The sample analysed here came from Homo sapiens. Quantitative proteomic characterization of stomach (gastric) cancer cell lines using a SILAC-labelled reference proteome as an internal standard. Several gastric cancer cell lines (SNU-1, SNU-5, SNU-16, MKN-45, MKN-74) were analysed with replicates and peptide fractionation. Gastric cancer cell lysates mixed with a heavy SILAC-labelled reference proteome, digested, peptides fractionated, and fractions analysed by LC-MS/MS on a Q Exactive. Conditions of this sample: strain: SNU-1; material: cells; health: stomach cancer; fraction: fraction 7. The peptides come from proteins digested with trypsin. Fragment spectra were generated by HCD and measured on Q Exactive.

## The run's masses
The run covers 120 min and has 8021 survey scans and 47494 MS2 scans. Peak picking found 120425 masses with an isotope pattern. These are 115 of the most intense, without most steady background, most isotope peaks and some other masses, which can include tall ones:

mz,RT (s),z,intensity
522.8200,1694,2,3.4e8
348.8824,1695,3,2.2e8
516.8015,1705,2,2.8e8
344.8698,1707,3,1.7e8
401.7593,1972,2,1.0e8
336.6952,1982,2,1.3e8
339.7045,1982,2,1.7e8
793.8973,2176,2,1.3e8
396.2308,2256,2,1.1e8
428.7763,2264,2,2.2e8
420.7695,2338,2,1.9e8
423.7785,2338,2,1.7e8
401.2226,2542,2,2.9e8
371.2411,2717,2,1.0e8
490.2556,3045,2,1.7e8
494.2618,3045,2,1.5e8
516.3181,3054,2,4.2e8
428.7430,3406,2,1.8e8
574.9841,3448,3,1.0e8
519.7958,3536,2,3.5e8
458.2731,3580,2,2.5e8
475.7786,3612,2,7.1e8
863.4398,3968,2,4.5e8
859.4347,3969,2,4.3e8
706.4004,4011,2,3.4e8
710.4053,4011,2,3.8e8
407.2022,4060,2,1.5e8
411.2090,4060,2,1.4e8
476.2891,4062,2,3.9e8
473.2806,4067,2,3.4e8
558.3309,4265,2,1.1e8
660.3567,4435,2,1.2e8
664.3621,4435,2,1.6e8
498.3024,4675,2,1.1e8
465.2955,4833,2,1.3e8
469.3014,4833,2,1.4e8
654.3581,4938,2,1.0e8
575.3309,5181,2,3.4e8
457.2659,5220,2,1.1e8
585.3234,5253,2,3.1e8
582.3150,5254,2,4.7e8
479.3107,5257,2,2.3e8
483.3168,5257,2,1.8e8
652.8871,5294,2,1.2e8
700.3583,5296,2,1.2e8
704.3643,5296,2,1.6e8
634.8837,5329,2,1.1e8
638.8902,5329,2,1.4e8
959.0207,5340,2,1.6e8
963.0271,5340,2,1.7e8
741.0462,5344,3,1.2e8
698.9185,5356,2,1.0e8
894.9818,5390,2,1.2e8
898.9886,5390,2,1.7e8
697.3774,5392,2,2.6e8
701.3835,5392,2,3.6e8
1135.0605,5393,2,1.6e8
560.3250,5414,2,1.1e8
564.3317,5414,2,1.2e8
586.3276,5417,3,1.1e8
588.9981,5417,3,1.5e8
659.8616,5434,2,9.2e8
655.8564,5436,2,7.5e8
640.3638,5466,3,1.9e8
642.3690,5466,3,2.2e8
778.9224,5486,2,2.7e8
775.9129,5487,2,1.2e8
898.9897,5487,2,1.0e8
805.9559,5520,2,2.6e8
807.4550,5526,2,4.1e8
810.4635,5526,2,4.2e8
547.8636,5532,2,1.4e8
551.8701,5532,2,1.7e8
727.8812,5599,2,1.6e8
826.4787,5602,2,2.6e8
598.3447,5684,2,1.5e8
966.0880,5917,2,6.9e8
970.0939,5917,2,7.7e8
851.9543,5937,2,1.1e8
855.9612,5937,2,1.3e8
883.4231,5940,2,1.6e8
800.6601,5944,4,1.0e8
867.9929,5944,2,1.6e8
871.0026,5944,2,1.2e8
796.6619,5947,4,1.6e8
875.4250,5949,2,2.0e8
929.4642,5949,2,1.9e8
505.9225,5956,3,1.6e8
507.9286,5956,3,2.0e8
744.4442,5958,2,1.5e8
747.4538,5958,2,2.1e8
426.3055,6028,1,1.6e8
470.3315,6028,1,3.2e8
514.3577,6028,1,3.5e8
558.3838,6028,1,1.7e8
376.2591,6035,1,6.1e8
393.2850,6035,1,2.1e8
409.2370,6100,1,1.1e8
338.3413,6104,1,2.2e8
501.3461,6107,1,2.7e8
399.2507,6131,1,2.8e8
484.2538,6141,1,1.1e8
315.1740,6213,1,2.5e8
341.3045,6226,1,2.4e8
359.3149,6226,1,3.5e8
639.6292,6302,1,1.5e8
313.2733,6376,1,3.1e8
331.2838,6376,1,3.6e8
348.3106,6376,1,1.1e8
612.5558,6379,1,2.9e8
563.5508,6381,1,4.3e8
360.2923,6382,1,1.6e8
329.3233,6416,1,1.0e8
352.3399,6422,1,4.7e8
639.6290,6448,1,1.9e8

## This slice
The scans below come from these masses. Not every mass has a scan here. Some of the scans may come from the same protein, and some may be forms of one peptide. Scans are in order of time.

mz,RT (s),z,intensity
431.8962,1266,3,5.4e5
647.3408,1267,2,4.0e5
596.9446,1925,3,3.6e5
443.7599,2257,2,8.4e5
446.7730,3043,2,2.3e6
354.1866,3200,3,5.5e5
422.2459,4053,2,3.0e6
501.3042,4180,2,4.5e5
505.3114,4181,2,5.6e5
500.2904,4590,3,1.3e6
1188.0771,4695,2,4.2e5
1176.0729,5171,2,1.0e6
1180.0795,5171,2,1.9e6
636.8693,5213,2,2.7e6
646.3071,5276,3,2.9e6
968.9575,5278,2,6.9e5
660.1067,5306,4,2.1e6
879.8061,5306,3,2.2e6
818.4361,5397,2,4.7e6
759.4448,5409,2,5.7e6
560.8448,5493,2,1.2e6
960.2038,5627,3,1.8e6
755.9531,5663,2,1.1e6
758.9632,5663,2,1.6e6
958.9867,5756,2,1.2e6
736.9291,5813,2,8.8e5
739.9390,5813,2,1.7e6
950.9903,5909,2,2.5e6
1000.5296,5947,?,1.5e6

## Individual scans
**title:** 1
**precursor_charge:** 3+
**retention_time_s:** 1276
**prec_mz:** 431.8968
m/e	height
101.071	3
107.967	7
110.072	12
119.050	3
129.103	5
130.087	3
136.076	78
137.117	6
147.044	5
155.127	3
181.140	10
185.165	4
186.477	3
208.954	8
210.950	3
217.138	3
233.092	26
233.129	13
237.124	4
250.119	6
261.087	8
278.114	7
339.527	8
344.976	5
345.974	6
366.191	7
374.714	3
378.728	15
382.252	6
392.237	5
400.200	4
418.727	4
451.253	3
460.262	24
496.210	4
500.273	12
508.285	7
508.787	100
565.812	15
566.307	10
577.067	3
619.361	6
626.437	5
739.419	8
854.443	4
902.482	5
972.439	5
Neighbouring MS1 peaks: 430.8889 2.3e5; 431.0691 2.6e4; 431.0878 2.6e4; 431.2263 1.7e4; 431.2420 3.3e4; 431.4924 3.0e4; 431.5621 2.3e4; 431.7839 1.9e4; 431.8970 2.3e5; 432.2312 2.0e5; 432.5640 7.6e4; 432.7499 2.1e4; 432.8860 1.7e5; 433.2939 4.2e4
Peaks accounted for: 136.076 -> imm Y, 181.140 -> y1, 250.119 -> a2, 261.087 -> b2-NH3, 278.114 -> b2, 339.527 -> y8+++, 378.728 -> y6++, 392.237 -> y3, 451.253 -> y7-H2O++, 460.262 -> y7++, 500.273 -> y8-NH3++, 508.787 -> y8++, 565.812 -> y9++, 739.419 -> y6-NH3, 902.482 -> y7-NH3
Rank 1: YNPYTTR(+6.02)PNR(+6.02), 0.99
Source protein: Nuclear RNA export factor 1 (NXF1, Q9UBU9)

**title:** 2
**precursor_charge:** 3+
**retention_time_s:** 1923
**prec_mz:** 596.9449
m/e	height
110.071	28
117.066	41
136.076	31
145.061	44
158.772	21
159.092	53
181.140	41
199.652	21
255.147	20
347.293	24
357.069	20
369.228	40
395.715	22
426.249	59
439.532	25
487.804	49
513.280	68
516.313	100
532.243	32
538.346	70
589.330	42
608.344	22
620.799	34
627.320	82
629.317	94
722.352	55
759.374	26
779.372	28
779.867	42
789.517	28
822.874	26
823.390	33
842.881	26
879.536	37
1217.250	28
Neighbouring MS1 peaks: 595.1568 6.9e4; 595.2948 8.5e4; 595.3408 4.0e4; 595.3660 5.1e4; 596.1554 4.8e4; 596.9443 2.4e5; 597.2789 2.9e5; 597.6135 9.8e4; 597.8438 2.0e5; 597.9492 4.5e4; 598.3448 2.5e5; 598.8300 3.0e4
Peaks accounted for: 117.066 -> a2, 145.061 -> b2, 159.092 -> imm W, 255.147 -> y2-NH3, 369.228 -> y3, 426.249 -> y4, 513.280 -> y5, 620.799 -> y12-NH3++, 627.320 -> y6, 629.317 -> y12++, 722.352 -> y13++, 779.372 -> y14++, 779.867 -> y14++ 13C, 822.874 -> y15++, 842.881 -> y16-NH3++
Rank 1: SGSNWGR(+28.03)GSNMNSGPPR, 0.80
Source protein: pre-mRNA 3' end processing protein WDR33 (WDR33, Q9C0J8), if the peptide is right

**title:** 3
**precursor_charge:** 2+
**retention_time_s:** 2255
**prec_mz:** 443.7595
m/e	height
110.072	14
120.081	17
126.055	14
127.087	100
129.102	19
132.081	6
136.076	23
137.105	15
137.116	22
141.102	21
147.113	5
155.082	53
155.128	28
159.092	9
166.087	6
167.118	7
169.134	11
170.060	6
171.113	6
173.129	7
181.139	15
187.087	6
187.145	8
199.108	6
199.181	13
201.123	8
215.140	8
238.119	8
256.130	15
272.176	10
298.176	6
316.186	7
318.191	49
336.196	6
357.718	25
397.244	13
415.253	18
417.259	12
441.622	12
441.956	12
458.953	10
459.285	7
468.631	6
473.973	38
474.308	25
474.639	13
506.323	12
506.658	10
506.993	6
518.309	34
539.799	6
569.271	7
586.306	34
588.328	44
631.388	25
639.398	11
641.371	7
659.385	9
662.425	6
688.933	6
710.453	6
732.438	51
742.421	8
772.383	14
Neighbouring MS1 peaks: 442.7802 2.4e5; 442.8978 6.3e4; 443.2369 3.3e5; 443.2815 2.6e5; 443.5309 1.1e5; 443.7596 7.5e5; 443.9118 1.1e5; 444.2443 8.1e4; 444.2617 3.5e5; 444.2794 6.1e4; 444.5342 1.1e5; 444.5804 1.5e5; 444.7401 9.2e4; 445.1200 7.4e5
Peaks accounted for: 127.087 -> a2, 136.076 -> imm Y, 137.116 -> y1-H2O, 155.082 -> b2, 155.128 -> y1, 171.113 -> int PT-CO, 173.129 -> int TV-CO, 187.145 -> int TL-CO, 199.108 -> int PT, 201.123 -> int TV, 215.140 -> int TL, 238.119 -> b3-H2O, 256.130 -> b3, 298.176 -> int TLT-H2O, 316.186 -> int TLT, 318.191 -> y2, 357.718 -> y6-H2O++, 415.253 -> y7++, 417.259 -> y3, 518.309 -> y4, 631.388 -> y5, 732.438 -> y6
Rank 1: GPTLTVYK(+8.01), 0.99
Source protein: Cullin-1 (CUL1, Q13616)

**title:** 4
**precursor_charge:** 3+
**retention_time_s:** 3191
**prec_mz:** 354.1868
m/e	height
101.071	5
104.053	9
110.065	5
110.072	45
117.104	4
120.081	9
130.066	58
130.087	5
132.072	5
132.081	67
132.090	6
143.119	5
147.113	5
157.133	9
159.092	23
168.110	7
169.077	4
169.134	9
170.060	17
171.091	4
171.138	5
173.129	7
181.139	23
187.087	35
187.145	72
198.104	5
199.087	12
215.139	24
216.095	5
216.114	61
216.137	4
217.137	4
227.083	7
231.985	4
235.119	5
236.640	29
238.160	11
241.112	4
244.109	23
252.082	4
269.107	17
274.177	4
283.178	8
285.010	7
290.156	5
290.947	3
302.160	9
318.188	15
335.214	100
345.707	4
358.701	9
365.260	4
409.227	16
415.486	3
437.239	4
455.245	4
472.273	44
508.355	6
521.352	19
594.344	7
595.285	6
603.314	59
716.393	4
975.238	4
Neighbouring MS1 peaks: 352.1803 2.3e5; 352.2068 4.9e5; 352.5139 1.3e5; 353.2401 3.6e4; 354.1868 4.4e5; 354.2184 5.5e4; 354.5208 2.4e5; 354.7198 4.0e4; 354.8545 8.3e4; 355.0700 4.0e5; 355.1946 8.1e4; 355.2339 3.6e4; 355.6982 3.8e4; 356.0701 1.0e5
Peaks accounted for: 104.053 -> imm M, 110.072 -> imm H, 159.092 -> imm W, 168.110 -> y3++, 181.139 -> y1, 187.145 -> int TL-CO, 215.139 -> int TL, 216.114 -> a2, 235.119 -> int HP, 236.640 -> y4++, 238.160 -> y2, 241.112 -> int MH-CO, 244.109 -> b2, 269.107 -> int MH, 302.160 -> y5++, 318.188 -> y3-NH3, 335.214 -> y3, 358.701 -> y6++, 409.227 -> y7++, 455.245 -> y4-NH3, 472.273 -> y4, 603.314 -> y5, 716.393 -> y6
Rank 1: GWTLMHPGR(+6.02), 0.99
Source protein: Procollagen-lysine,2-oxoglutarate 5-dioxygenase 1 (PLOD1, Q02809)

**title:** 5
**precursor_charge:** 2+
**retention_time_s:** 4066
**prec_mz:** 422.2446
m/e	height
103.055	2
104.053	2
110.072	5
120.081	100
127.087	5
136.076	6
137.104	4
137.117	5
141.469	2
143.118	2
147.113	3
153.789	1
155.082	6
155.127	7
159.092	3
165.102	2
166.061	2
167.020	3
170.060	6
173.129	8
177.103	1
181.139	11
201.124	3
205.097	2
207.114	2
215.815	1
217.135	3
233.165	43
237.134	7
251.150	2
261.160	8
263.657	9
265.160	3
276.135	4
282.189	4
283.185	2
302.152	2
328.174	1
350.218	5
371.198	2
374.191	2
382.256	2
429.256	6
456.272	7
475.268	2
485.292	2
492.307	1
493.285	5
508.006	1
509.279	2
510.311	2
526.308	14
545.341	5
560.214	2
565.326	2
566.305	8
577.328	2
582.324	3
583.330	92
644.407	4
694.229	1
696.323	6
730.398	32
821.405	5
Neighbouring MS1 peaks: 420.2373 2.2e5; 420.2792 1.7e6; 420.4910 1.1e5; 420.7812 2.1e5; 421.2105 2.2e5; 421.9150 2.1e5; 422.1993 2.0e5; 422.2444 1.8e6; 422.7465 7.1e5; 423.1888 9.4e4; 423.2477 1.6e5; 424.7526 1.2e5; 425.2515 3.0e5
Peaks accounted for: 120.081 -> imm F, 127.087 -> int GP-CO, 155.082 -> int GP, 177.103 -> int FG-CO, 181.139 -> y1, 205.097 -> int FG, 233.165 -> a2, 261.160 -> b2, 263.657 -> y4++, 265.160 -> y2-NH3, 282.189 -> y2, 302.152 -> int FGP, 429.256 -> y3, 509.279 -> y4-NH3, 526.308 -> y4, 566.305 -> y5-NH3, 583.330 -> y5, 730.398 -> y6
Rank 1: LFGPFTR(+6.02), 0.99
Source protein: Cytochrome b-245 light chain (CYBA, P13498)

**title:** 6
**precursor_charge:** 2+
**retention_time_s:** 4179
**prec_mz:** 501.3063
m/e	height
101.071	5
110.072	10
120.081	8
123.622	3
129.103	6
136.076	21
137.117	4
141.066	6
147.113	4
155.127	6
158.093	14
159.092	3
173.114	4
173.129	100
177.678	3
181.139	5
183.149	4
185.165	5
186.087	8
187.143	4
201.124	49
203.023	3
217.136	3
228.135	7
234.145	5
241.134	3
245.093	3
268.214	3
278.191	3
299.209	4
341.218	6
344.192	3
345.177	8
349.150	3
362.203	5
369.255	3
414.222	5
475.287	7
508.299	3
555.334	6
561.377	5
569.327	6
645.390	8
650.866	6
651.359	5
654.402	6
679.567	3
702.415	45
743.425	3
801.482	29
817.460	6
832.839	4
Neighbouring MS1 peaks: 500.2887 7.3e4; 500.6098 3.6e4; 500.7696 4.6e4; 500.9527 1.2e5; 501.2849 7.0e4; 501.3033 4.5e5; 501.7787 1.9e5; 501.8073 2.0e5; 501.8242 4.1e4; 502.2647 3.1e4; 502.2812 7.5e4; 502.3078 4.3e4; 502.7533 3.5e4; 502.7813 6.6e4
Peaks accounted for: 101.071 -> imm Q, 129.103 -> y1-H2O, 147.113 -> y1, 173.129 -> a2, 201.124 -> b2, 228.135 -> int GGL, 234.145 -> y2, 341.218 -> int GGLL, 344.192 -> y3-H2O, 345.177 -> y3-NH3, 362.203 -> y3, 475.287 -> y4, 645.390 -> y6, 702.415 -> y7, 801.482 -> y8
Rank 1: SLVGGLLQSK, 0.90
Source protein: Nuclear pore complex protein Nup98-Nup96 (NUP98, P52948)

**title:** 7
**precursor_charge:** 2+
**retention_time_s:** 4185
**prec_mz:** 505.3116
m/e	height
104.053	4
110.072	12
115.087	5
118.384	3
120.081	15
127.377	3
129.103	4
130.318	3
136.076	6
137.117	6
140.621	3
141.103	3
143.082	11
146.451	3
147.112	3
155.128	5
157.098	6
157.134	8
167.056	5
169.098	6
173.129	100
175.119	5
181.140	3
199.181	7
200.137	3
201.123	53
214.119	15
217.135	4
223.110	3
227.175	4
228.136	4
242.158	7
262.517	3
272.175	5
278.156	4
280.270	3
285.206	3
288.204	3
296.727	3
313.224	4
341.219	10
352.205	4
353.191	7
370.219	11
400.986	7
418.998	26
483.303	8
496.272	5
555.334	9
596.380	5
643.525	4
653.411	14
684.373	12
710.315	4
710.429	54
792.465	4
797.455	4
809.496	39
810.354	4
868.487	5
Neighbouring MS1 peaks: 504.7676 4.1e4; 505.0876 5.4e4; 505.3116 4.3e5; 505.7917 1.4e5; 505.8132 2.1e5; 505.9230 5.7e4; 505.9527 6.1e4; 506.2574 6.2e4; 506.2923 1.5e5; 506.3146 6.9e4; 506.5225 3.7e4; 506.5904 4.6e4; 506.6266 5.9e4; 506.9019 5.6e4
Relative to scan 6, this peptide measures about 8.01 Da heavier. Recurring here: scan 6's b2. Moved by the same mass: scan 6's y1 to 155.128, y2 to 242.158, y3 to 370.219, y4 to 483.303, y6 to 653.411.
Peaks accounted for: 129.103 -> int VG-CO, 137.117 -> y1-H2O, 155.128 -> y1, 157.098 -> int VG, 173.129 -> a2, 199.181 -> int LL-CO, 201.123 -> b2, 214.119 -> int VGG, 227.175 -> int LL, 228.136 -> int GGL, 242.158 -> y2, 341.219 -> int GGLL, 352.205 -> y3-H2O, 353.191 -> y3-NH3, 370.219 -> y3, 483.303 -> y4, 596.380 -> y5, 653.411 -> y6, 710.429 -> y7, 792.465 -> y8-NH3, 809.496 -> y8
Rank 1: SLVGGLLQSK(+8.01), 0.99
Source protein: Nuclear pore complex protein Nup98-Nup96 (NUP98, P52948)

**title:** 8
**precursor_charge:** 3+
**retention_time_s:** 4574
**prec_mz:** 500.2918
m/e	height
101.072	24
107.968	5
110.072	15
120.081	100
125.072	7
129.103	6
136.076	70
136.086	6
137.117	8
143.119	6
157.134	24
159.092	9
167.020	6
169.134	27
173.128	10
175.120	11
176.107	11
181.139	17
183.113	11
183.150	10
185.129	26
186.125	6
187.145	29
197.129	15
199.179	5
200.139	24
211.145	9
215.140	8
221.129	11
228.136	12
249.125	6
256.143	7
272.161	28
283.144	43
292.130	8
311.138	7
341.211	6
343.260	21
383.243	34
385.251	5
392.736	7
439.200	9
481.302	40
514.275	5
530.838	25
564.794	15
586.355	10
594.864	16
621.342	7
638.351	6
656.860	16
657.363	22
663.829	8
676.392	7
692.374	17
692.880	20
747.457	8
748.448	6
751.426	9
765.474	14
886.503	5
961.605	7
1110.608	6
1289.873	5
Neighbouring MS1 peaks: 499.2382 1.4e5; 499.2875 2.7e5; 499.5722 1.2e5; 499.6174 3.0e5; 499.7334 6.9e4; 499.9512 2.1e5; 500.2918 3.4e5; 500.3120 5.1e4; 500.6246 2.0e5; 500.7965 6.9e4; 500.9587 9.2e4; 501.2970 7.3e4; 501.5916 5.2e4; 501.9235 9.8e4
Peaks accounted for: 101.072 -> imm Q, 120.081 -> imm F, 136.076 -> imm Y, 169.134 -> int VP-CO, 181.139 -> y1, 183.150 -> int PL-CO, 197.129 -> int VP, 200.139 -> int QV-CO, 211.145 -> int PL, 228.136 -> int QV, 283.144 -> a2, 292.130 -> int YQ, 311.138 -> b2, 343.260 -> y2, 383.243 -> y6++, 439.200 -> b3, 481.302 -> y8++, 530.838 -> y9++, 586.355 -> y10-NH3++, 594.864 -> y10++, 676.392 -> y11++, 747.457 -> y6-H2O, 748.448 -> y6-NH3, 765.474 -> y6, 961.605 -> y8
Rank 1: FYQVPVPLPDR(+6.02)R(+6.02), 0.99
Source protein: Small ribosomal subunit protein uS7m (MRPS7, Q9Y2R9)

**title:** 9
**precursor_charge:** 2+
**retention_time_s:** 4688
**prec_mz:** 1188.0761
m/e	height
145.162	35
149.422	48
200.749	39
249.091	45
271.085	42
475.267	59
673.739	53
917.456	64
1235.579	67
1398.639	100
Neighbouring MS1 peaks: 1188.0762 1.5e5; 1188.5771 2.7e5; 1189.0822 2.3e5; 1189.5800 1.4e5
Peaks accounted for: 249.091 -> int M(+15.99)T, 475.267 -> b4, 917.456 -> y9, 1235.579 -> y12, 1398.639 -> y13
Rank 1: IIM(+15.99)TSSASGIYGNFGQANYSAAK(+8.01), 0.60
Source protein: Peroxisomal multifunctional enzyme type 2 (HSD17B4, P51659), if the peptide is right

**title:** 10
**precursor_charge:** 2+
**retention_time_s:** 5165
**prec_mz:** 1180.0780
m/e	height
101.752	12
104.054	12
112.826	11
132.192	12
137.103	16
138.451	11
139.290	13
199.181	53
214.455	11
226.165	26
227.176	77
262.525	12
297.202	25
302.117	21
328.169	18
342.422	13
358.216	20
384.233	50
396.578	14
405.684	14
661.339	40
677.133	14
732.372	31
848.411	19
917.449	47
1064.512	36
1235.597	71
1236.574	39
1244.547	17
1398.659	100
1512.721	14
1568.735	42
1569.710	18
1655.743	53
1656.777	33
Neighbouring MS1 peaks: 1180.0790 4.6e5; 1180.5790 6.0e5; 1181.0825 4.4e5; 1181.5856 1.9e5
Peaks accounted for: 104.054 -> imm M, 199.181 -> a2, 226.165 -> y2, 227.176 -> b2, 297.202 -> y3, 358.216 -> b3, 384.233 -> y4, 661.339 -> y6, 732.372 -> y7, 848.411 -> b9, 917.449 -> y9, 1064.512 -> y10, 1235.597 -> y12, 1398.659 -> y13, 1568.735 -> y15
Rank 1: IIMTSSASGIYGNFGQANYSAAK(+8.01), 0.99
Source protein: Peroxisomal multifunctional enzyme type 2 (HSD17B4, P51659)

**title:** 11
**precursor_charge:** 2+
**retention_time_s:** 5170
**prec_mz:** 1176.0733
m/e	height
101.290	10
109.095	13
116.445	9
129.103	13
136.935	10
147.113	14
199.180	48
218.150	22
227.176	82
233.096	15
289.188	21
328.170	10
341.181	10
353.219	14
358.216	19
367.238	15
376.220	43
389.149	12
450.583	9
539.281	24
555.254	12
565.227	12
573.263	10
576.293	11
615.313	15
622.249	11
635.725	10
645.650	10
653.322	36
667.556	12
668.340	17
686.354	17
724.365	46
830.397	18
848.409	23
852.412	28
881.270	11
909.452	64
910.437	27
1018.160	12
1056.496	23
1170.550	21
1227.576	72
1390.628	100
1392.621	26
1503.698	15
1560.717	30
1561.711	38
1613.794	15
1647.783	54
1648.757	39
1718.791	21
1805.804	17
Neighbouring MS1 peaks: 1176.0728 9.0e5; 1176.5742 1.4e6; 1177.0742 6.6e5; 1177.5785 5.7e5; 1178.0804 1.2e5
Compared with scan 10, this peptide measures about 8.01 Da lighter. Shared peaks include scan 10's b2, b3 and b9. Shifted by that mass: scan 10's y2 to 218.150, y3 to 289.188, y4 to 376.220, y6 to 653.322, y7 to 724.365.
Peaks accounted for: 129.103 -> y1-H2O, 147.113 -> y1, 199.180 -> a2, 218.150 -> y2, 227.176 -> b2, 233.096 -> int MT, 289.188 -> y3, 358.216 -> b3, 376.220 -> y4, 539.281 -> y5, 615.313 -> b6-H2O, 653.322 -> y6, 686.354 -> b7-H2O, 724.365 -> y7, 830.397 -> b9-H2O, 848.409 -> b9, 852.412 -> y8, 909.452 -> y9, 1056.496 -> y10, 1170.550 -> y11, 1227.576 -> y12, 1390.628 -> y13, 1503.698 -> y14, 1560.717 -> y15, 1561.711 -> y15 13C, 1647.783 -> y16, 1718.791 -> y17
Rank 1: IIMTSSASGIYGNFGQANYSAAK, 0.99
Source protein: Peroxisomal multifunctional enzyme type 2 (HSD17B4, P51659)

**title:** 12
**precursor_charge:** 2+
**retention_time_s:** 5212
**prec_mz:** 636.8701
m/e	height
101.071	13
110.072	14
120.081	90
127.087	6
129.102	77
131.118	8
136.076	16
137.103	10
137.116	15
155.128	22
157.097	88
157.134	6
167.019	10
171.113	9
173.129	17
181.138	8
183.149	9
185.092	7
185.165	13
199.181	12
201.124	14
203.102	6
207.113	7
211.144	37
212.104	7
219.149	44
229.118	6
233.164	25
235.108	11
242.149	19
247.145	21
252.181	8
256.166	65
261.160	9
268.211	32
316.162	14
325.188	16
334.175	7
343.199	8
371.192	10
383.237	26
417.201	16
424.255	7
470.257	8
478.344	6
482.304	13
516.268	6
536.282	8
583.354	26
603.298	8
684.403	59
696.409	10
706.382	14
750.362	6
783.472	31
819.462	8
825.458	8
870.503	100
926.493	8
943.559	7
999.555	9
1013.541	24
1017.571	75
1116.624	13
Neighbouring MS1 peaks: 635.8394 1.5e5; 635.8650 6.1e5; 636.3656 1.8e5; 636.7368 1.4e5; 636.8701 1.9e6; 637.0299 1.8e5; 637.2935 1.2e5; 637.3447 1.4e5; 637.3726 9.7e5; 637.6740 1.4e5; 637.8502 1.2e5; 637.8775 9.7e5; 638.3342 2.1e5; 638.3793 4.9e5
Peaks accounted for: 120.081 -> imm F, 129.102 -> a2, 137.116 -> y1-H2O, 155.128 -> y1, 157.097 -> b2, 173.129 -> int VT-CO, 185.092 -> int TT-H2O, 201.124 -> int VT, 203.102 -> int TT, 207.113 -> int FS-CO, 219.149 -> int VF-CO, 229.118 -> int DL, 235.108 -> int FS, 247.145 -> int VF, 256.166 -> b3, 268.211 -> y2, 334.175 -> int VFS, 383.237 -> y3, 417.201 -> int TTVD, 482.304 -> y4, 583.354 -> y5, 684.403 -> y6, 783.472 -> y7, 870.503 -> y8, 999.555 -> y9-H2O, 1017.571 -> y9
Rank 1: GVVFSVTTVDLK(+8.01), 0.99
Source protein: Chloride intracellular channel protein 4 (CLIC4, Q9Y696)

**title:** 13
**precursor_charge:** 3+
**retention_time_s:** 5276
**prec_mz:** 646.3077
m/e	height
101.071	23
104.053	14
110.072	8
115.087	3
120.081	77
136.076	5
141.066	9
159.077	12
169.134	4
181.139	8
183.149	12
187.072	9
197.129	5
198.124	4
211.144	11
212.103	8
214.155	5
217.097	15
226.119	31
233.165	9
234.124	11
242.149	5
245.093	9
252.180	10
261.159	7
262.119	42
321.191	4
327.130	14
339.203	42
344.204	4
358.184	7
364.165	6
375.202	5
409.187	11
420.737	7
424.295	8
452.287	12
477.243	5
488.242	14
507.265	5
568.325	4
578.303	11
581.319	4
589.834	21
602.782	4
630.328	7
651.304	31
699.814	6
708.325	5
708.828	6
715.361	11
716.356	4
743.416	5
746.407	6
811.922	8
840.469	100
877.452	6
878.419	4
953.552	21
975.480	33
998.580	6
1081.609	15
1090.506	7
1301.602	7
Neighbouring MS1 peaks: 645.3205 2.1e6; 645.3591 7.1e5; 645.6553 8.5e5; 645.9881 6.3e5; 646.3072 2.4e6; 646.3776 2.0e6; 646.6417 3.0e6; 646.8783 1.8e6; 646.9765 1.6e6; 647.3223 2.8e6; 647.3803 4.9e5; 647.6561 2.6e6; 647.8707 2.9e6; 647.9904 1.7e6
Peaks accounted for: 110.072 -> imm H, 120.081 -> imm F, 136.076 -> imm Y, 181.139 -> y1, 234.124 -> a2, 245.093 -> b2-NH3, 262.119 -> b2, 327.130 -> int PND, 344.204 -> y2, 358.184 -> y5++, 375.202 -> int NFL, 409.187 -> b3, 488.242 -> y7++, 507.265 -> y3, 578.303 -> y4, 602.782 -> y9++, 651.304 -> y10++, 699.814 -> y11-NH3++, 708.325 -> y11++, 708.828 -> y11++ 13C, 715.361 -> y5, 878.419 -> y6, 975.480 -> y7, 1090.506 -> y8, 1301.602 -> y10
Rank 1: FNFLNPNDPYHAYYR(+6.02), 0.99
Source protein: Splicing factor 3A subunit 1 (SF3A1, Q15459)

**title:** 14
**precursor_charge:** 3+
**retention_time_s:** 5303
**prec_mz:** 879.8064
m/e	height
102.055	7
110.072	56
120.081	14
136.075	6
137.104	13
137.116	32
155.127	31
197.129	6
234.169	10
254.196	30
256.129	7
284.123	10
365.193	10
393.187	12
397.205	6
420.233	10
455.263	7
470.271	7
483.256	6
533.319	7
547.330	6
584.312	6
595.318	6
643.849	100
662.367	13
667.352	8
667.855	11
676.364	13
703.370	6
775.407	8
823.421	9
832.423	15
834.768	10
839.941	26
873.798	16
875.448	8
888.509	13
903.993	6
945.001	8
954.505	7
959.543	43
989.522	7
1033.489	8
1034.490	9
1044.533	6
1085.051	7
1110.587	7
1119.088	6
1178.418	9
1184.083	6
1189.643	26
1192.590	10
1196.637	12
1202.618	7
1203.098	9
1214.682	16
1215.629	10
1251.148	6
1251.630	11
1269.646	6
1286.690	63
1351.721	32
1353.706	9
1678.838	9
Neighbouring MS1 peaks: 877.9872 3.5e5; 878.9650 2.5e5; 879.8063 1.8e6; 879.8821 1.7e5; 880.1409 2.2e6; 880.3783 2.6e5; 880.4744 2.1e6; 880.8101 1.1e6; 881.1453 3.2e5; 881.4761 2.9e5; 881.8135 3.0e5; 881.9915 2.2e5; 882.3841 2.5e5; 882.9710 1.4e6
Peaks accounted for: 102.055 -> imm E, 110.072 -> imm H, 120.081 -> imm F, 137.116 -> y1-H2O, 155.127 -> y1, 234.169 -> b2, 254.196 -> y2, 256.129 -> int PGT, 284.123 -> int PAD, 393.187 -> int PGTH, 420.233 -> b4, 455.263 -> int PPFI, 470.271 -> y4, 533.319 -> b5, 584.312 -> y5, 595.318 -> y10++, 643.849 -> y11++, 667.352 -> b13-H2O++, 667.855 -> b13-NH3++, 676.364 -> b13++, 703.370 -> y12-H2O++, 775.407 -> b7, 832.423 -> y7, 839.941 -> y15++, 873.798 -> p-H2O+++, 875.448 -> y16++, 888.509 -> b8, 945.001 -> b18-H2O++, 959.543 -> b9, 1044.533 -> y19-NH3++, 1119.088 -> b21-H2O++, 1184.083 -> b22-NH3++, 1189.643 -> y10, 1192.590 -> b22++, 1196.637 -> b12-H2O, 1202.618 -> y22++, 1214.682 -> b12, 1251.148 -> y23++, 1269.646 -> y11-NH3, 1286.690 -> y11, 1351.721 -> b13, 1678.838 -> y15
Rank 1: K(+8.01)PADLQNLAPGTHPPFITFNSEVK(+8.01), 0.99
Source protein: Chloride intracellular channel protein 4 (CLIC4, Q9Y696)

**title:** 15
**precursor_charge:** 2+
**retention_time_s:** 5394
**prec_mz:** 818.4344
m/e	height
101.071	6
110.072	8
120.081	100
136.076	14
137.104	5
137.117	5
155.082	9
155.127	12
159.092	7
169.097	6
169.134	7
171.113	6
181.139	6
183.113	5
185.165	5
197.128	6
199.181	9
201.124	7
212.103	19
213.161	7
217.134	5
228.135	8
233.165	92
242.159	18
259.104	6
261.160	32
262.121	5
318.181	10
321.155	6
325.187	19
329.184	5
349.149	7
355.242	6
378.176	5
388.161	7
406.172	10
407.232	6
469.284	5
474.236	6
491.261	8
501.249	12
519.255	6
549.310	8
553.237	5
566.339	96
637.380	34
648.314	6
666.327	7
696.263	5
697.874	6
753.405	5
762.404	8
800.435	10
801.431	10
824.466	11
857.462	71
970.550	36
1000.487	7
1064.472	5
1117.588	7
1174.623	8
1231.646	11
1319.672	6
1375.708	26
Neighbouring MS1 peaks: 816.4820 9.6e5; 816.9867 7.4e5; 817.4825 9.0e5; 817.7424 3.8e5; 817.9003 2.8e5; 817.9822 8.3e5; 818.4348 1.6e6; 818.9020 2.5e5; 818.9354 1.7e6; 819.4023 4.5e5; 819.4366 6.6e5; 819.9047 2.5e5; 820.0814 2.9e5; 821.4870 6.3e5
Peaks accounted for: 120.081 -> imm F, 136.076 -> imm Y, 137.117 -> y1-H2O, 155.127 -> y1, 169.097 -> int AP, 171.113 -> int LG, 183.113 -> int LS-H2O, 201.124 -> int LS, 212.103 -> int PN, 228.135 -> int NL, 233.165 -> a2, 242.159 -> y2, 259.104 -> int GSGG, 261.160 -> b2, 262.121 -> int GGF, 318.181 -> b3, 325.187 -> int PNL, 349.149 -> int SGGF, 355.242 -> y3, 469.284 -> y4, 491.261 -> a6, 501.249 -> b6-H2O, 519.255 -> b6, 549.310 -> y5-NH3, 566.339 -> y5, 637.380 -> y6, 648.314 -> b7-H2O, 666.327 -> b7, 800.435 -> y7, 801.431 -> y7 13C, 857.462 -> y8, 970.550 -> y9, 1174.623 -> y11, 1231.646 -> y12, 1375.708 -> y14
Rank 1: FLGSGGFIGYAPNLSK(+8.01), 0.99
Source protein: Procollagen-lysine,2-oxoglutarate 5-dioxygenase 1 (PLOD1, Q02809)

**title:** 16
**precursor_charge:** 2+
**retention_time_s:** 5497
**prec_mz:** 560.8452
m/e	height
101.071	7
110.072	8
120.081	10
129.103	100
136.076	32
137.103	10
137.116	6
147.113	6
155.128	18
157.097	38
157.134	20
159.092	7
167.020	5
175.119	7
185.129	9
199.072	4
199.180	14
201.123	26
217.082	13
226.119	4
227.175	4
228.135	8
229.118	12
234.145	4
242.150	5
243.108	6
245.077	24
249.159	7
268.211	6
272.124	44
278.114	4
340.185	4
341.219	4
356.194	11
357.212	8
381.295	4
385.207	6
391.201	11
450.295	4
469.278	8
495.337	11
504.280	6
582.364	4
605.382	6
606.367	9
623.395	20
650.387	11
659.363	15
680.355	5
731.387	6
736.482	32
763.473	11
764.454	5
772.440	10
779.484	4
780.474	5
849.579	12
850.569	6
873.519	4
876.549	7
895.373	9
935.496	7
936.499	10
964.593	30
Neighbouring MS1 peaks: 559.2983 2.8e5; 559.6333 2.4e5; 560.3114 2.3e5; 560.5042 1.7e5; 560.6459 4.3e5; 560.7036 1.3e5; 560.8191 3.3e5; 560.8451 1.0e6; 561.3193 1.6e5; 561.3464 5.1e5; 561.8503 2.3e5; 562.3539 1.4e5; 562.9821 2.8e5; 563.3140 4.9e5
Peaks accounted for: 101.071 -> imm Q, 129.103 -> a2, 137.116 -> y1-H2O, 155.128 -> y1, 157.097 -> b2, 199.180 -> int LL-CO, 201.123 -> int DL-CO, 227.175 -> int LL, 228.135 -> int NL, 229.118 -> int DL, 242.150 -> int LQ, 243.108 -> int QN, 268.211 -> y2, 272.124 -> b3, 341.219 -> int NLI, 356.194 -> int LQN, 357.212 -> a4, 381.295 -> y3, 385.207 -> b4, 469.278 -> int LLQN, 495.337 -> y4, 606.367 -> y5-NH3, 623.395 -> y5, 736.482 -> y6, 964.593 -> y8
Rank 1: GVDLLQNLIK(+8.01), 0.99
Source protein: Arf-GAP with SH3 domain, ANK repeat and PH domain-containing protein 2 (ASAP2, O43150) (or a close relative)

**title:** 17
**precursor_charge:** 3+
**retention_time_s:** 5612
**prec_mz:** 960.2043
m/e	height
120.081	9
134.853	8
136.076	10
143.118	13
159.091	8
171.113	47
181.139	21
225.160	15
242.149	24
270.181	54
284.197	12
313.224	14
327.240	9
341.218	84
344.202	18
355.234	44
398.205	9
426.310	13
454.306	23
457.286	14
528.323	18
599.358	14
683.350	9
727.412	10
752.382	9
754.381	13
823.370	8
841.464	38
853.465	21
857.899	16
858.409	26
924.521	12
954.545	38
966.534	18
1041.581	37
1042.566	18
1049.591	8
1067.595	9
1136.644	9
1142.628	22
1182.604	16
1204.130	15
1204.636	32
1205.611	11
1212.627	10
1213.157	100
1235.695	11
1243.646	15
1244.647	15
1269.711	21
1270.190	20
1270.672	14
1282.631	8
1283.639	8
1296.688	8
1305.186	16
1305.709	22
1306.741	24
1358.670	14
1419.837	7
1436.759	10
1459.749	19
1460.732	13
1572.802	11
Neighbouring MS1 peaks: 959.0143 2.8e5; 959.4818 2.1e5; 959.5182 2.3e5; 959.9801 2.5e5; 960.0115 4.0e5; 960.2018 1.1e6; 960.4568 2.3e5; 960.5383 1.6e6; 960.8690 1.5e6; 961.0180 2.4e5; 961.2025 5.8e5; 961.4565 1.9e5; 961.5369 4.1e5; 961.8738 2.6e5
Peaks accounted for: 136.076 -> imm Y, 143.118 -> a2, 171.113 -> b2, 181.139 -> y1, 242.149 -> int AVA, 270.181 -> b3, 284.197 -> int VAI, 313.224 -> a4, 341.218 -> b4, 344.202 -> y2, 355.234 -> int AVAI, 426.310 -> a5, 454.306 -> b5, 457.286 -> y3, 528.323 -> y4, 599.358 -> y5, 727.412 -> y6, 841.464 -> y7, 954.545 -> y8, 1041.581 -> y9, 1067.595 -> b21-H2O++, 1136.644 -> b11, 1142.628 -> y10, 1204.130 -> y22-H2O++, 1204.636 -> y22-NH3++, 1213.157 -> y22++, 1269.711 -> y23++, 1296.688 -> y24-NH3++, 1305.186 -> y24++, 1306.741 -> b13, 1419.837 -> b14, 1459.749 -> y13, 1572.802 -> y14
Rank 1: VAVAIPNR(+6.02)PPDAVLTDTTSLNQAALYR(+6.02), 0.99
Source protein: Peroxisomal multifunctional enzyme type 2 (HSD17B4, P51659)

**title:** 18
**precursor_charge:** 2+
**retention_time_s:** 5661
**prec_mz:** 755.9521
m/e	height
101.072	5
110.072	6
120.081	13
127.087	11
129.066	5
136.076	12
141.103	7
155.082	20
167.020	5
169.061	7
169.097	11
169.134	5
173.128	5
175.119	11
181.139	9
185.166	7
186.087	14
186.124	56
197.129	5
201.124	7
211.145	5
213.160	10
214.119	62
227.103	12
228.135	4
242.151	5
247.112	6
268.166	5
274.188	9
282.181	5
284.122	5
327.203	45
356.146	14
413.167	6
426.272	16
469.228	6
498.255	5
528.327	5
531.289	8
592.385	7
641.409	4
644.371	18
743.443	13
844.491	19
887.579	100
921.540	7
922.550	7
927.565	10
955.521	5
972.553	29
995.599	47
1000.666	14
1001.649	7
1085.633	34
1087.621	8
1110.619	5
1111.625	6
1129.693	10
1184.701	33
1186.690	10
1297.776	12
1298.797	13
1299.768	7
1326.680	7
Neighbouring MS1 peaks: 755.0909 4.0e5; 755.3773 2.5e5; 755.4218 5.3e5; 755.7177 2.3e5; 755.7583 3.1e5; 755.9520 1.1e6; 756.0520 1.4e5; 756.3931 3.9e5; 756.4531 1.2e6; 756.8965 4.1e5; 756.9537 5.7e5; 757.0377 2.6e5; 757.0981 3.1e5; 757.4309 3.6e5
Peaks accounted for: 101.072 -> imm Q, 173.128 -> int TV-CO, 175.119 -> y1, 185.166 -> int VI-CO, 186.124 -> a2, 201.124 -> int TV, 213.160 -> int VI, 214.119 -> b2, 242.151 -> int LQ, 274.188 -> y2, 327.203 -> b3, 426.272 -> b4, 531.289 -> y4, 644.371 -> y5, 743.443 -> y6, 844.491 -> y7, 955.521 -> y8-NH3, 972.553 -> y8, 1085.633 -> y9, 1184.701 -> y10, 1297.776 -> y11
Rank 1: NVIVLQTVLQEVR, 0.99
Source protein: Exosome complex exonuclease RRP44 (DIS3, Q9Y2L1)

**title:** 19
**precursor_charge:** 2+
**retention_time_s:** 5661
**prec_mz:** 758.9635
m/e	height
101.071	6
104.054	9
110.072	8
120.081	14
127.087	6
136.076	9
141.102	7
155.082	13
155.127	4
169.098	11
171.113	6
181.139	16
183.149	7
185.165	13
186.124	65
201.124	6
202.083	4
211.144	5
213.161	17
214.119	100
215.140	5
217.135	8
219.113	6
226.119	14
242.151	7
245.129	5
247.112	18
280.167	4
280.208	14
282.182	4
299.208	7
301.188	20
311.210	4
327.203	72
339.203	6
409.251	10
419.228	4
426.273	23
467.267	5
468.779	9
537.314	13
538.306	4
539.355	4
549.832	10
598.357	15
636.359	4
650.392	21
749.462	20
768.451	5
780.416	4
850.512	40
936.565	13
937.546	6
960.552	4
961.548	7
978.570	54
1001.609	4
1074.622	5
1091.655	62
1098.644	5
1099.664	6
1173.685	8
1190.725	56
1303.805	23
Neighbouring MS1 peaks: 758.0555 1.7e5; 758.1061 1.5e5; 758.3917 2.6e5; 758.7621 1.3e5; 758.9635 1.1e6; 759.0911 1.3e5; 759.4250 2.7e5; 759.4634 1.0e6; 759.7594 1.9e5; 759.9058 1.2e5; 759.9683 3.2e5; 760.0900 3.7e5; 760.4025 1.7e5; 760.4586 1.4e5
Against scan 18, the neutral mass is about 6.02 Da heavier. The peaks in common include that scan's b2, b3 and b4. Moved by the same mass: scan 18's y1 to 181.139, y2 to 280.208, y4 to 537.314, y5 to 650.392, y6 to 749.462.
Peaks accounted for: 101.071 -> imm Q, 181.139 -> y1, 185.165 -> int VI-CO, 186.124 -> a2, 201.124 -> int TV, 213.161 -> int VI, 214.119 -> b2, 242.151 -> int LQ, 280.208 -> y2, 299.208 -> a3, 327.203 -> b3, 409.251 -> y3, 426.273 -> b4, 537.314 -> y4, 539.355 -> b5, 650.392 -> y5, 749.462 -> y6, 850.512 -> y7, 960.552 -> y8-H2O, 961.548 -> y8-NH3, 978.570 -> y8, 1074.622 -> y9-NH3, 1091.655 -> y9, 1173.685 -> y10-NH3, 1190.725 -> y10, 1303.805 -> y11
Rank 1: NVIVLQTVLQEVR(+6.02), 0.99
Source protein: Exosome complex exonuclease RRP44 (DIS3, Q9Y2L1)

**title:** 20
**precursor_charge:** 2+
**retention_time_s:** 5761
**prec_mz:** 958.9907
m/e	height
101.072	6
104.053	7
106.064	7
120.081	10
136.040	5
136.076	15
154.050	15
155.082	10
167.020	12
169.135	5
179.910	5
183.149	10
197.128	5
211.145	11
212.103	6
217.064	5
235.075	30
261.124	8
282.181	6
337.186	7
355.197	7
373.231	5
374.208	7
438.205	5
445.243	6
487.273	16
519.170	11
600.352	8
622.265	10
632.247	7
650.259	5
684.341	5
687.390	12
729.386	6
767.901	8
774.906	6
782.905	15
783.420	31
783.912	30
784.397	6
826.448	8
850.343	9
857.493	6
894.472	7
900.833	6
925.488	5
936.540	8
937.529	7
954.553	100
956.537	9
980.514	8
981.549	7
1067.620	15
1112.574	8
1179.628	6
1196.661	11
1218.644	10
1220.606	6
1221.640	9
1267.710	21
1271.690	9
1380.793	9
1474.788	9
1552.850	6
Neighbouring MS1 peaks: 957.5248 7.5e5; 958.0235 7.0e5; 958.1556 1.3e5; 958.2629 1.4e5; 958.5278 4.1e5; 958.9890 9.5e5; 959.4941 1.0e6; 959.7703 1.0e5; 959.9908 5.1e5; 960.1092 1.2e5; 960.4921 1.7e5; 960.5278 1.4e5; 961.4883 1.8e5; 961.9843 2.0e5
Peaks accounted for: 104.053 -> imm M, 120.081 -> imm F, 155.082 -> int PG, 183.149 -> int IP-CO, 211.145 -> int IP, 217.064 -> b2-H2O, 235.075 -> b2, 355.197 -> int PGLS, 373.231 -> y3, 487.273 -> y4, 519.170 -> b6-H2O, 600.352 -> y5, 622.265 -> a7, 632.247 -> b7-H2O, 650.259 -> b7, 687.390 -> y6, 850.343 -> b9, 857.493 -> y8, 936.540 -> y9-H2O, 937.529 -> y9-NH3, 954.553 -> y9, 1067.620 -> y10, 1179.628 -> y11-NH3, 1196.661 -> y11, 1267.710 -> y12, 1380.793 -> y13
Rank 1: SM(+15.99)MGGGLAEIPGLSINFAK(+8.01), 0.98
Source protein: Peroxisomal multifunctional enzyme type 2 (HSD17B4, P51659)

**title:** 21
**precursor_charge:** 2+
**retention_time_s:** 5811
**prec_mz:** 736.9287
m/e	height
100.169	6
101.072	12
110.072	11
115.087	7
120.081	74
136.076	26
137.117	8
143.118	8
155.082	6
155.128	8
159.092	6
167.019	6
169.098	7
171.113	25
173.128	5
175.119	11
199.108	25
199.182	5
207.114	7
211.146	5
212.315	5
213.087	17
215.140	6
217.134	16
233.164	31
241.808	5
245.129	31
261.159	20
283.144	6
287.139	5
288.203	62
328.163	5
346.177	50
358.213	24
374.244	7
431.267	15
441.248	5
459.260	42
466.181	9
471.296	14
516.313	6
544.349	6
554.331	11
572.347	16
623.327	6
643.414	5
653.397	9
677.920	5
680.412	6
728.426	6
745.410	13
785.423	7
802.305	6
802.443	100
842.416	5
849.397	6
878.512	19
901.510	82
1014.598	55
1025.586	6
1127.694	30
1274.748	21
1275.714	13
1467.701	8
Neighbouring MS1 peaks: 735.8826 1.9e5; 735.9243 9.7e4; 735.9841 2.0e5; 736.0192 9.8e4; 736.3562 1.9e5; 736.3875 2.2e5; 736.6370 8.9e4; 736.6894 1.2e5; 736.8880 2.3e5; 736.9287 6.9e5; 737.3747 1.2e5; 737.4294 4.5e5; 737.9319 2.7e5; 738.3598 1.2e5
Peaks accounted for: 101.072 -> imm Q, 120.081 -> imm F, 171.113 -> a2, 175.119 -> y1, 199.108 -> b2, 217.134 -> int PF-CO, 233.164 -> int FL-CO, 245.129 -> int PF, 261.159 -> int FL, 288.203 -> y2, 328.163 -> b3-H2O, 346.177 -> b3, 358.213 -> int PFL, 374.244 -> int FLL, 431.267 -> a4, 441.248 -> b4-H2O, 459.260 -> b4, 471.296 -> int PFLL, 516.313 -> y4, 544.349 -> a5, 554.331 -> b5-H2O, 572.347 -> b5, 653.397 -> b6-H2O, 728.426 -> b7, 785.423 -> y7-NH3, 802.443 -> y7, 901.510 -> y8, 1014.598 -> y9, 1127.694 -> y10, 1274.748 -> y11
Rank 1: TPFLLVGTQIDLR, 0.99
Source protein: Cell division control protein 42 homolog (CDC42, P60953)

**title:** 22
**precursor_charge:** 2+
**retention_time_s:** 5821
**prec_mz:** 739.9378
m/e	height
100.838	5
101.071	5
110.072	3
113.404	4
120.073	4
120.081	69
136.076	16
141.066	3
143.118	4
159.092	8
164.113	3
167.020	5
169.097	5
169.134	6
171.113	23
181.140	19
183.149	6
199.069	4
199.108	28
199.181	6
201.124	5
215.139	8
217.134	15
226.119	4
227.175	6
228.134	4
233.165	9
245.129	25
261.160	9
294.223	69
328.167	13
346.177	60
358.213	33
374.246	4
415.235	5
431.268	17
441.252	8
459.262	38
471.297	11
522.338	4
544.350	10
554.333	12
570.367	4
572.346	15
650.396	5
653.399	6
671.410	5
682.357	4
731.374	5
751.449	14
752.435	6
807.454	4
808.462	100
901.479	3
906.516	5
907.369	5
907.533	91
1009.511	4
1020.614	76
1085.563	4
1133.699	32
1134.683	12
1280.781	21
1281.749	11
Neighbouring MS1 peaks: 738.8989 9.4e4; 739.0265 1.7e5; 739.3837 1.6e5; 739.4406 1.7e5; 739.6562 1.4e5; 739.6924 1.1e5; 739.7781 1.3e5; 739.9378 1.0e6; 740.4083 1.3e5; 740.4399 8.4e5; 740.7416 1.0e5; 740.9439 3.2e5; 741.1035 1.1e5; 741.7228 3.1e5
Compared with scan 21, this peptide measures about 6.02 Da heavier. Recurring here: that scan's b2, b3, b4 and b5. Shifted by that mass: scan 21's y1 to 181.140, y2 to 294.223, y4 to 522.338, y7 to 808.462, y8 to 907.533.
Peaks accounted for: 101.071 -> imm Q, 120.081 -> imm F, 164.113 -> y1-NH3, 171.113 -> a2, 181.140 -> y1, 199.108 -> b2, 199.181 -> int LL-CO, 217.134 -> int PF-CO, 227.175 -> int LL, 233.165 -> int FL-CO, 245.129 -> int PF, 261.160 -> int FL, 294.223 -> y2, 328.167 -> b3-H2O, 346.177 -> b3, 358.213 -> int PFL, 374.246 -> int FLL, 431.268 -> a4, 441.252 -> b4-H2O, 459.262 -> b4, 471.297 -> int PFLL, 522.338 -> y4, 544.350 -> a5, 554.333 -> b5-H2O, 570.367 -> int PFLLV, 572.346 -> b5, 650.396 -> y5, 653.399 -> b6-H2O, 671.410 -> b6, 751.449 -> y6, 808.462 -> y7, 907.533 -> y8, 1020.614 -> y9, 1133.699 -> y10, 1280.781 -> y11
Rank 1: TPFLLVGTQIDLR(+6.02), 0.99
Source protein: Cell division control protein 42 homolog (CDC42, P60953)

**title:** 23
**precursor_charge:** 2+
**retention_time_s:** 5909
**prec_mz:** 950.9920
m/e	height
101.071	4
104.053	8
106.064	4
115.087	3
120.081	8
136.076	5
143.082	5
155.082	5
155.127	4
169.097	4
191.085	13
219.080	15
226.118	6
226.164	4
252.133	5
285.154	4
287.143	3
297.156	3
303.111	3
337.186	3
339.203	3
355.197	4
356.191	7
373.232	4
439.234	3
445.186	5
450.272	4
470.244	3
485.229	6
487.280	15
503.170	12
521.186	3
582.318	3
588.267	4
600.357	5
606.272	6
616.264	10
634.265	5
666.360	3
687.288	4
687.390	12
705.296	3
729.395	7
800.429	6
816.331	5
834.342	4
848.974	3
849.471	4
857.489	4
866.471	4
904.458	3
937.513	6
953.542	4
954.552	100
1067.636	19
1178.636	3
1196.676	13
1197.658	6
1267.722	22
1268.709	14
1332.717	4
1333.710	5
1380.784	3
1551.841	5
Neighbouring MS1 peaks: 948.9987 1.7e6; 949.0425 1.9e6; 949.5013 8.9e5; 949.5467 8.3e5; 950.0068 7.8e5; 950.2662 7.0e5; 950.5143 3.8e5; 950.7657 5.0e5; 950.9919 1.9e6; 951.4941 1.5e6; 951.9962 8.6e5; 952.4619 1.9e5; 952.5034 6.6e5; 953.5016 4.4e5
Relative to scan 20, this peptide measures about 16.00 Da lighter. Recurring here: that scan's y5, y6, y8, y9, y10, y11, y12 and y13. Shifted by that mass: scan 20's b2 to 219.080, b7 to 634.265, b9 to 834.342.
Peaks accounted for: 104.053 -> imm M, 120.081 -> imm F, 155.082 -> int PG, 155.127 -> y1, 191.085 -> a2, 219.080 -> b2, 226.164 -> y2, 285.154 -> int GGGL, 303.111 -> int MGGG, 355.197 -> int PGLS, 373.232 -> y3, 470.244 -> y4-NH3, 487.280 -> y4, 503.170 -> b6-H2O, 521.186 -> b6, 600.357 -> y5, 606.272 -> a7, 616.264 -> b7-H2O, 634.265 -> b7, 687.288 -> b8-H2O, 687.390 -> y6, 705.296 -> b8, 816.331 -> b9-H2O, 834.342 -> b9, 857.489 -> y8, 937.513 -> y9-NH3, 954.552 -> y9, 1067.636 -> y10, 1196.676 -> y11, 1267.722 -> y12, 1380.784 -> y13, 1551.841 -> y16
Rank 1: SMMGGGLAEIPGLSINFAK(+8.01), 0.99
Source protein: Peroxisomal multifunctional enzyme type 2 (HSD17B4, P51659)

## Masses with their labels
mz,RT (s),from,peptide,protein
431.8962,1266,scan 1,YNPYTTR(+6.02)PNR(+6.02),NXF1
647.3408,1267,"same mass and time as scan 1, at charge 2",YNPYTTR(+6.02)PNR(+6.02),NXF1
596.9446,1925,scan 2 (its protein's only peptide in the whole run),SGSNWGR(+28.03)GSNMNSGPPR (uncertain),"WDR33, if the peptide is right (rests on one peptide)"
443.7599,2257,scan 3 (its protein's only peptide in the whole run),GPTLTVYK(+8.01),CUL1 (rests on one peptide)
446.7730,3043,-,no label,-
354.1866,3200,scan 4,GWTLMHPGR(+6.02),PLOD1
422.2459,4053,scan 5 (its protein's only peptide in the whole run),LFGPFTR(+6.02),CYBA (rests on one peptide)
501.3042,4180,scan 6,SLVGGLLQSK,NUP98
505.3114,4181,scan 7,SLVGGLLQSK(+8.01),NUP98
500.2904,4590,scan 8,FYQVPVPLPDR(+6.02)R(+6.02),MRPS7
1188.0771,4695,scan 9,IIM(+15.99)TSSASGIYGNFGQANYSAAK(+8.01) (uncertain),"HSD17B4, if the peptide is right"
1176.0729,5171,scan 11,IIMTSSASGIYGNFGQANYSAAK,HSD17B4
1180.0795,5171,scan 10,IIMTSSASGIYGNFGQANYSAAK(+8.01),HSD17B4
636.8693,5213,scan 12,GVVFSVTTVDLK(+8.01),CLIC4
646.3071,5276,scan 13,FNFLNPNDPYHAYYR(+6.02),SF3A1
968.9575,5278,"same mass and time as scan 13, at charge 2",FNFLNPNDPYHAYYR(+6.02),SF3A1
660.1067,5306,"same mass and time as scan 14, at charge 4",K(+8.01)PADLQNLAPGTHPPFITFNSEVK(+8.01),CLIC4
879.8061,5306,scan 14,K(+8.01)PADLQNLAPGTHPPFITFNSEVK(+8.01),CLIC4
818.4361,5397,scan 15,FLGSGGFIGYAPNLSK(+8.01),PLOD1
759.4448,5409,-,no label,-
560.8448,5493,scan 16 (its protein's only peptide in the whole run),GVDLLQNLIK(+8.01),ASAP2 (or a close relative) (rests on one peptide)
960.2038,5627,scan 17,VAVAIPNR(+6.02)PPDAVLTDTTSLNQAALYR(+6.02),HSD17B4
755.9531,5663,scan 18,NVIVLQTVLQEVR,DIS3
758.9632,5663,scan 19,NVIVLQTVLQEVR(+6.02),DIS3
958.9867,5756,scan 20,SM(+15.99)MGGGLAEIPGLSINFAK(+8.01),HSD17B4
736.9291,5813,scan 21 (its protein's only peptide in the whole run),TPFLLVGTQIDLR,CDC42 (rests on one peptide)
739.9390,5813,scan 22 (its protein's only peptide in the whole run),TPFLLVGTQIDLR(+6.02),CDC42 (rests on one peptide)
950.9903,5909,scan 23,SMMGGGLAEIPGLSINFAK(+8.01),HSD17B4
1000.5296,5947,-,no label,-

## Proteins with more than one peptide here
- Scans 4 and 15: 2 peptides of Procollagen-lysine,2-oxoglutarate 5-dioxygenase 1 (PLOD1, Q02809). These scans cover residues 151-166 and 695-703 of its 727 residues.
- Scans 10, 11, 17, 20 and 23: 3 peptides of Peroxisomal multifunctional enzyme type 2 (HSD17B4, P51659). These scans cover residues 146-168, 385-403 and 480-506 of its 736 residues. Scan 9 may belong here too.
- Scans 12 and 14: 2 peptides of Chloride intracellular channel protein 4 (CLIC4, Q9Y696). These scans cover residues 49-60 and 62-85 of its 253 residues.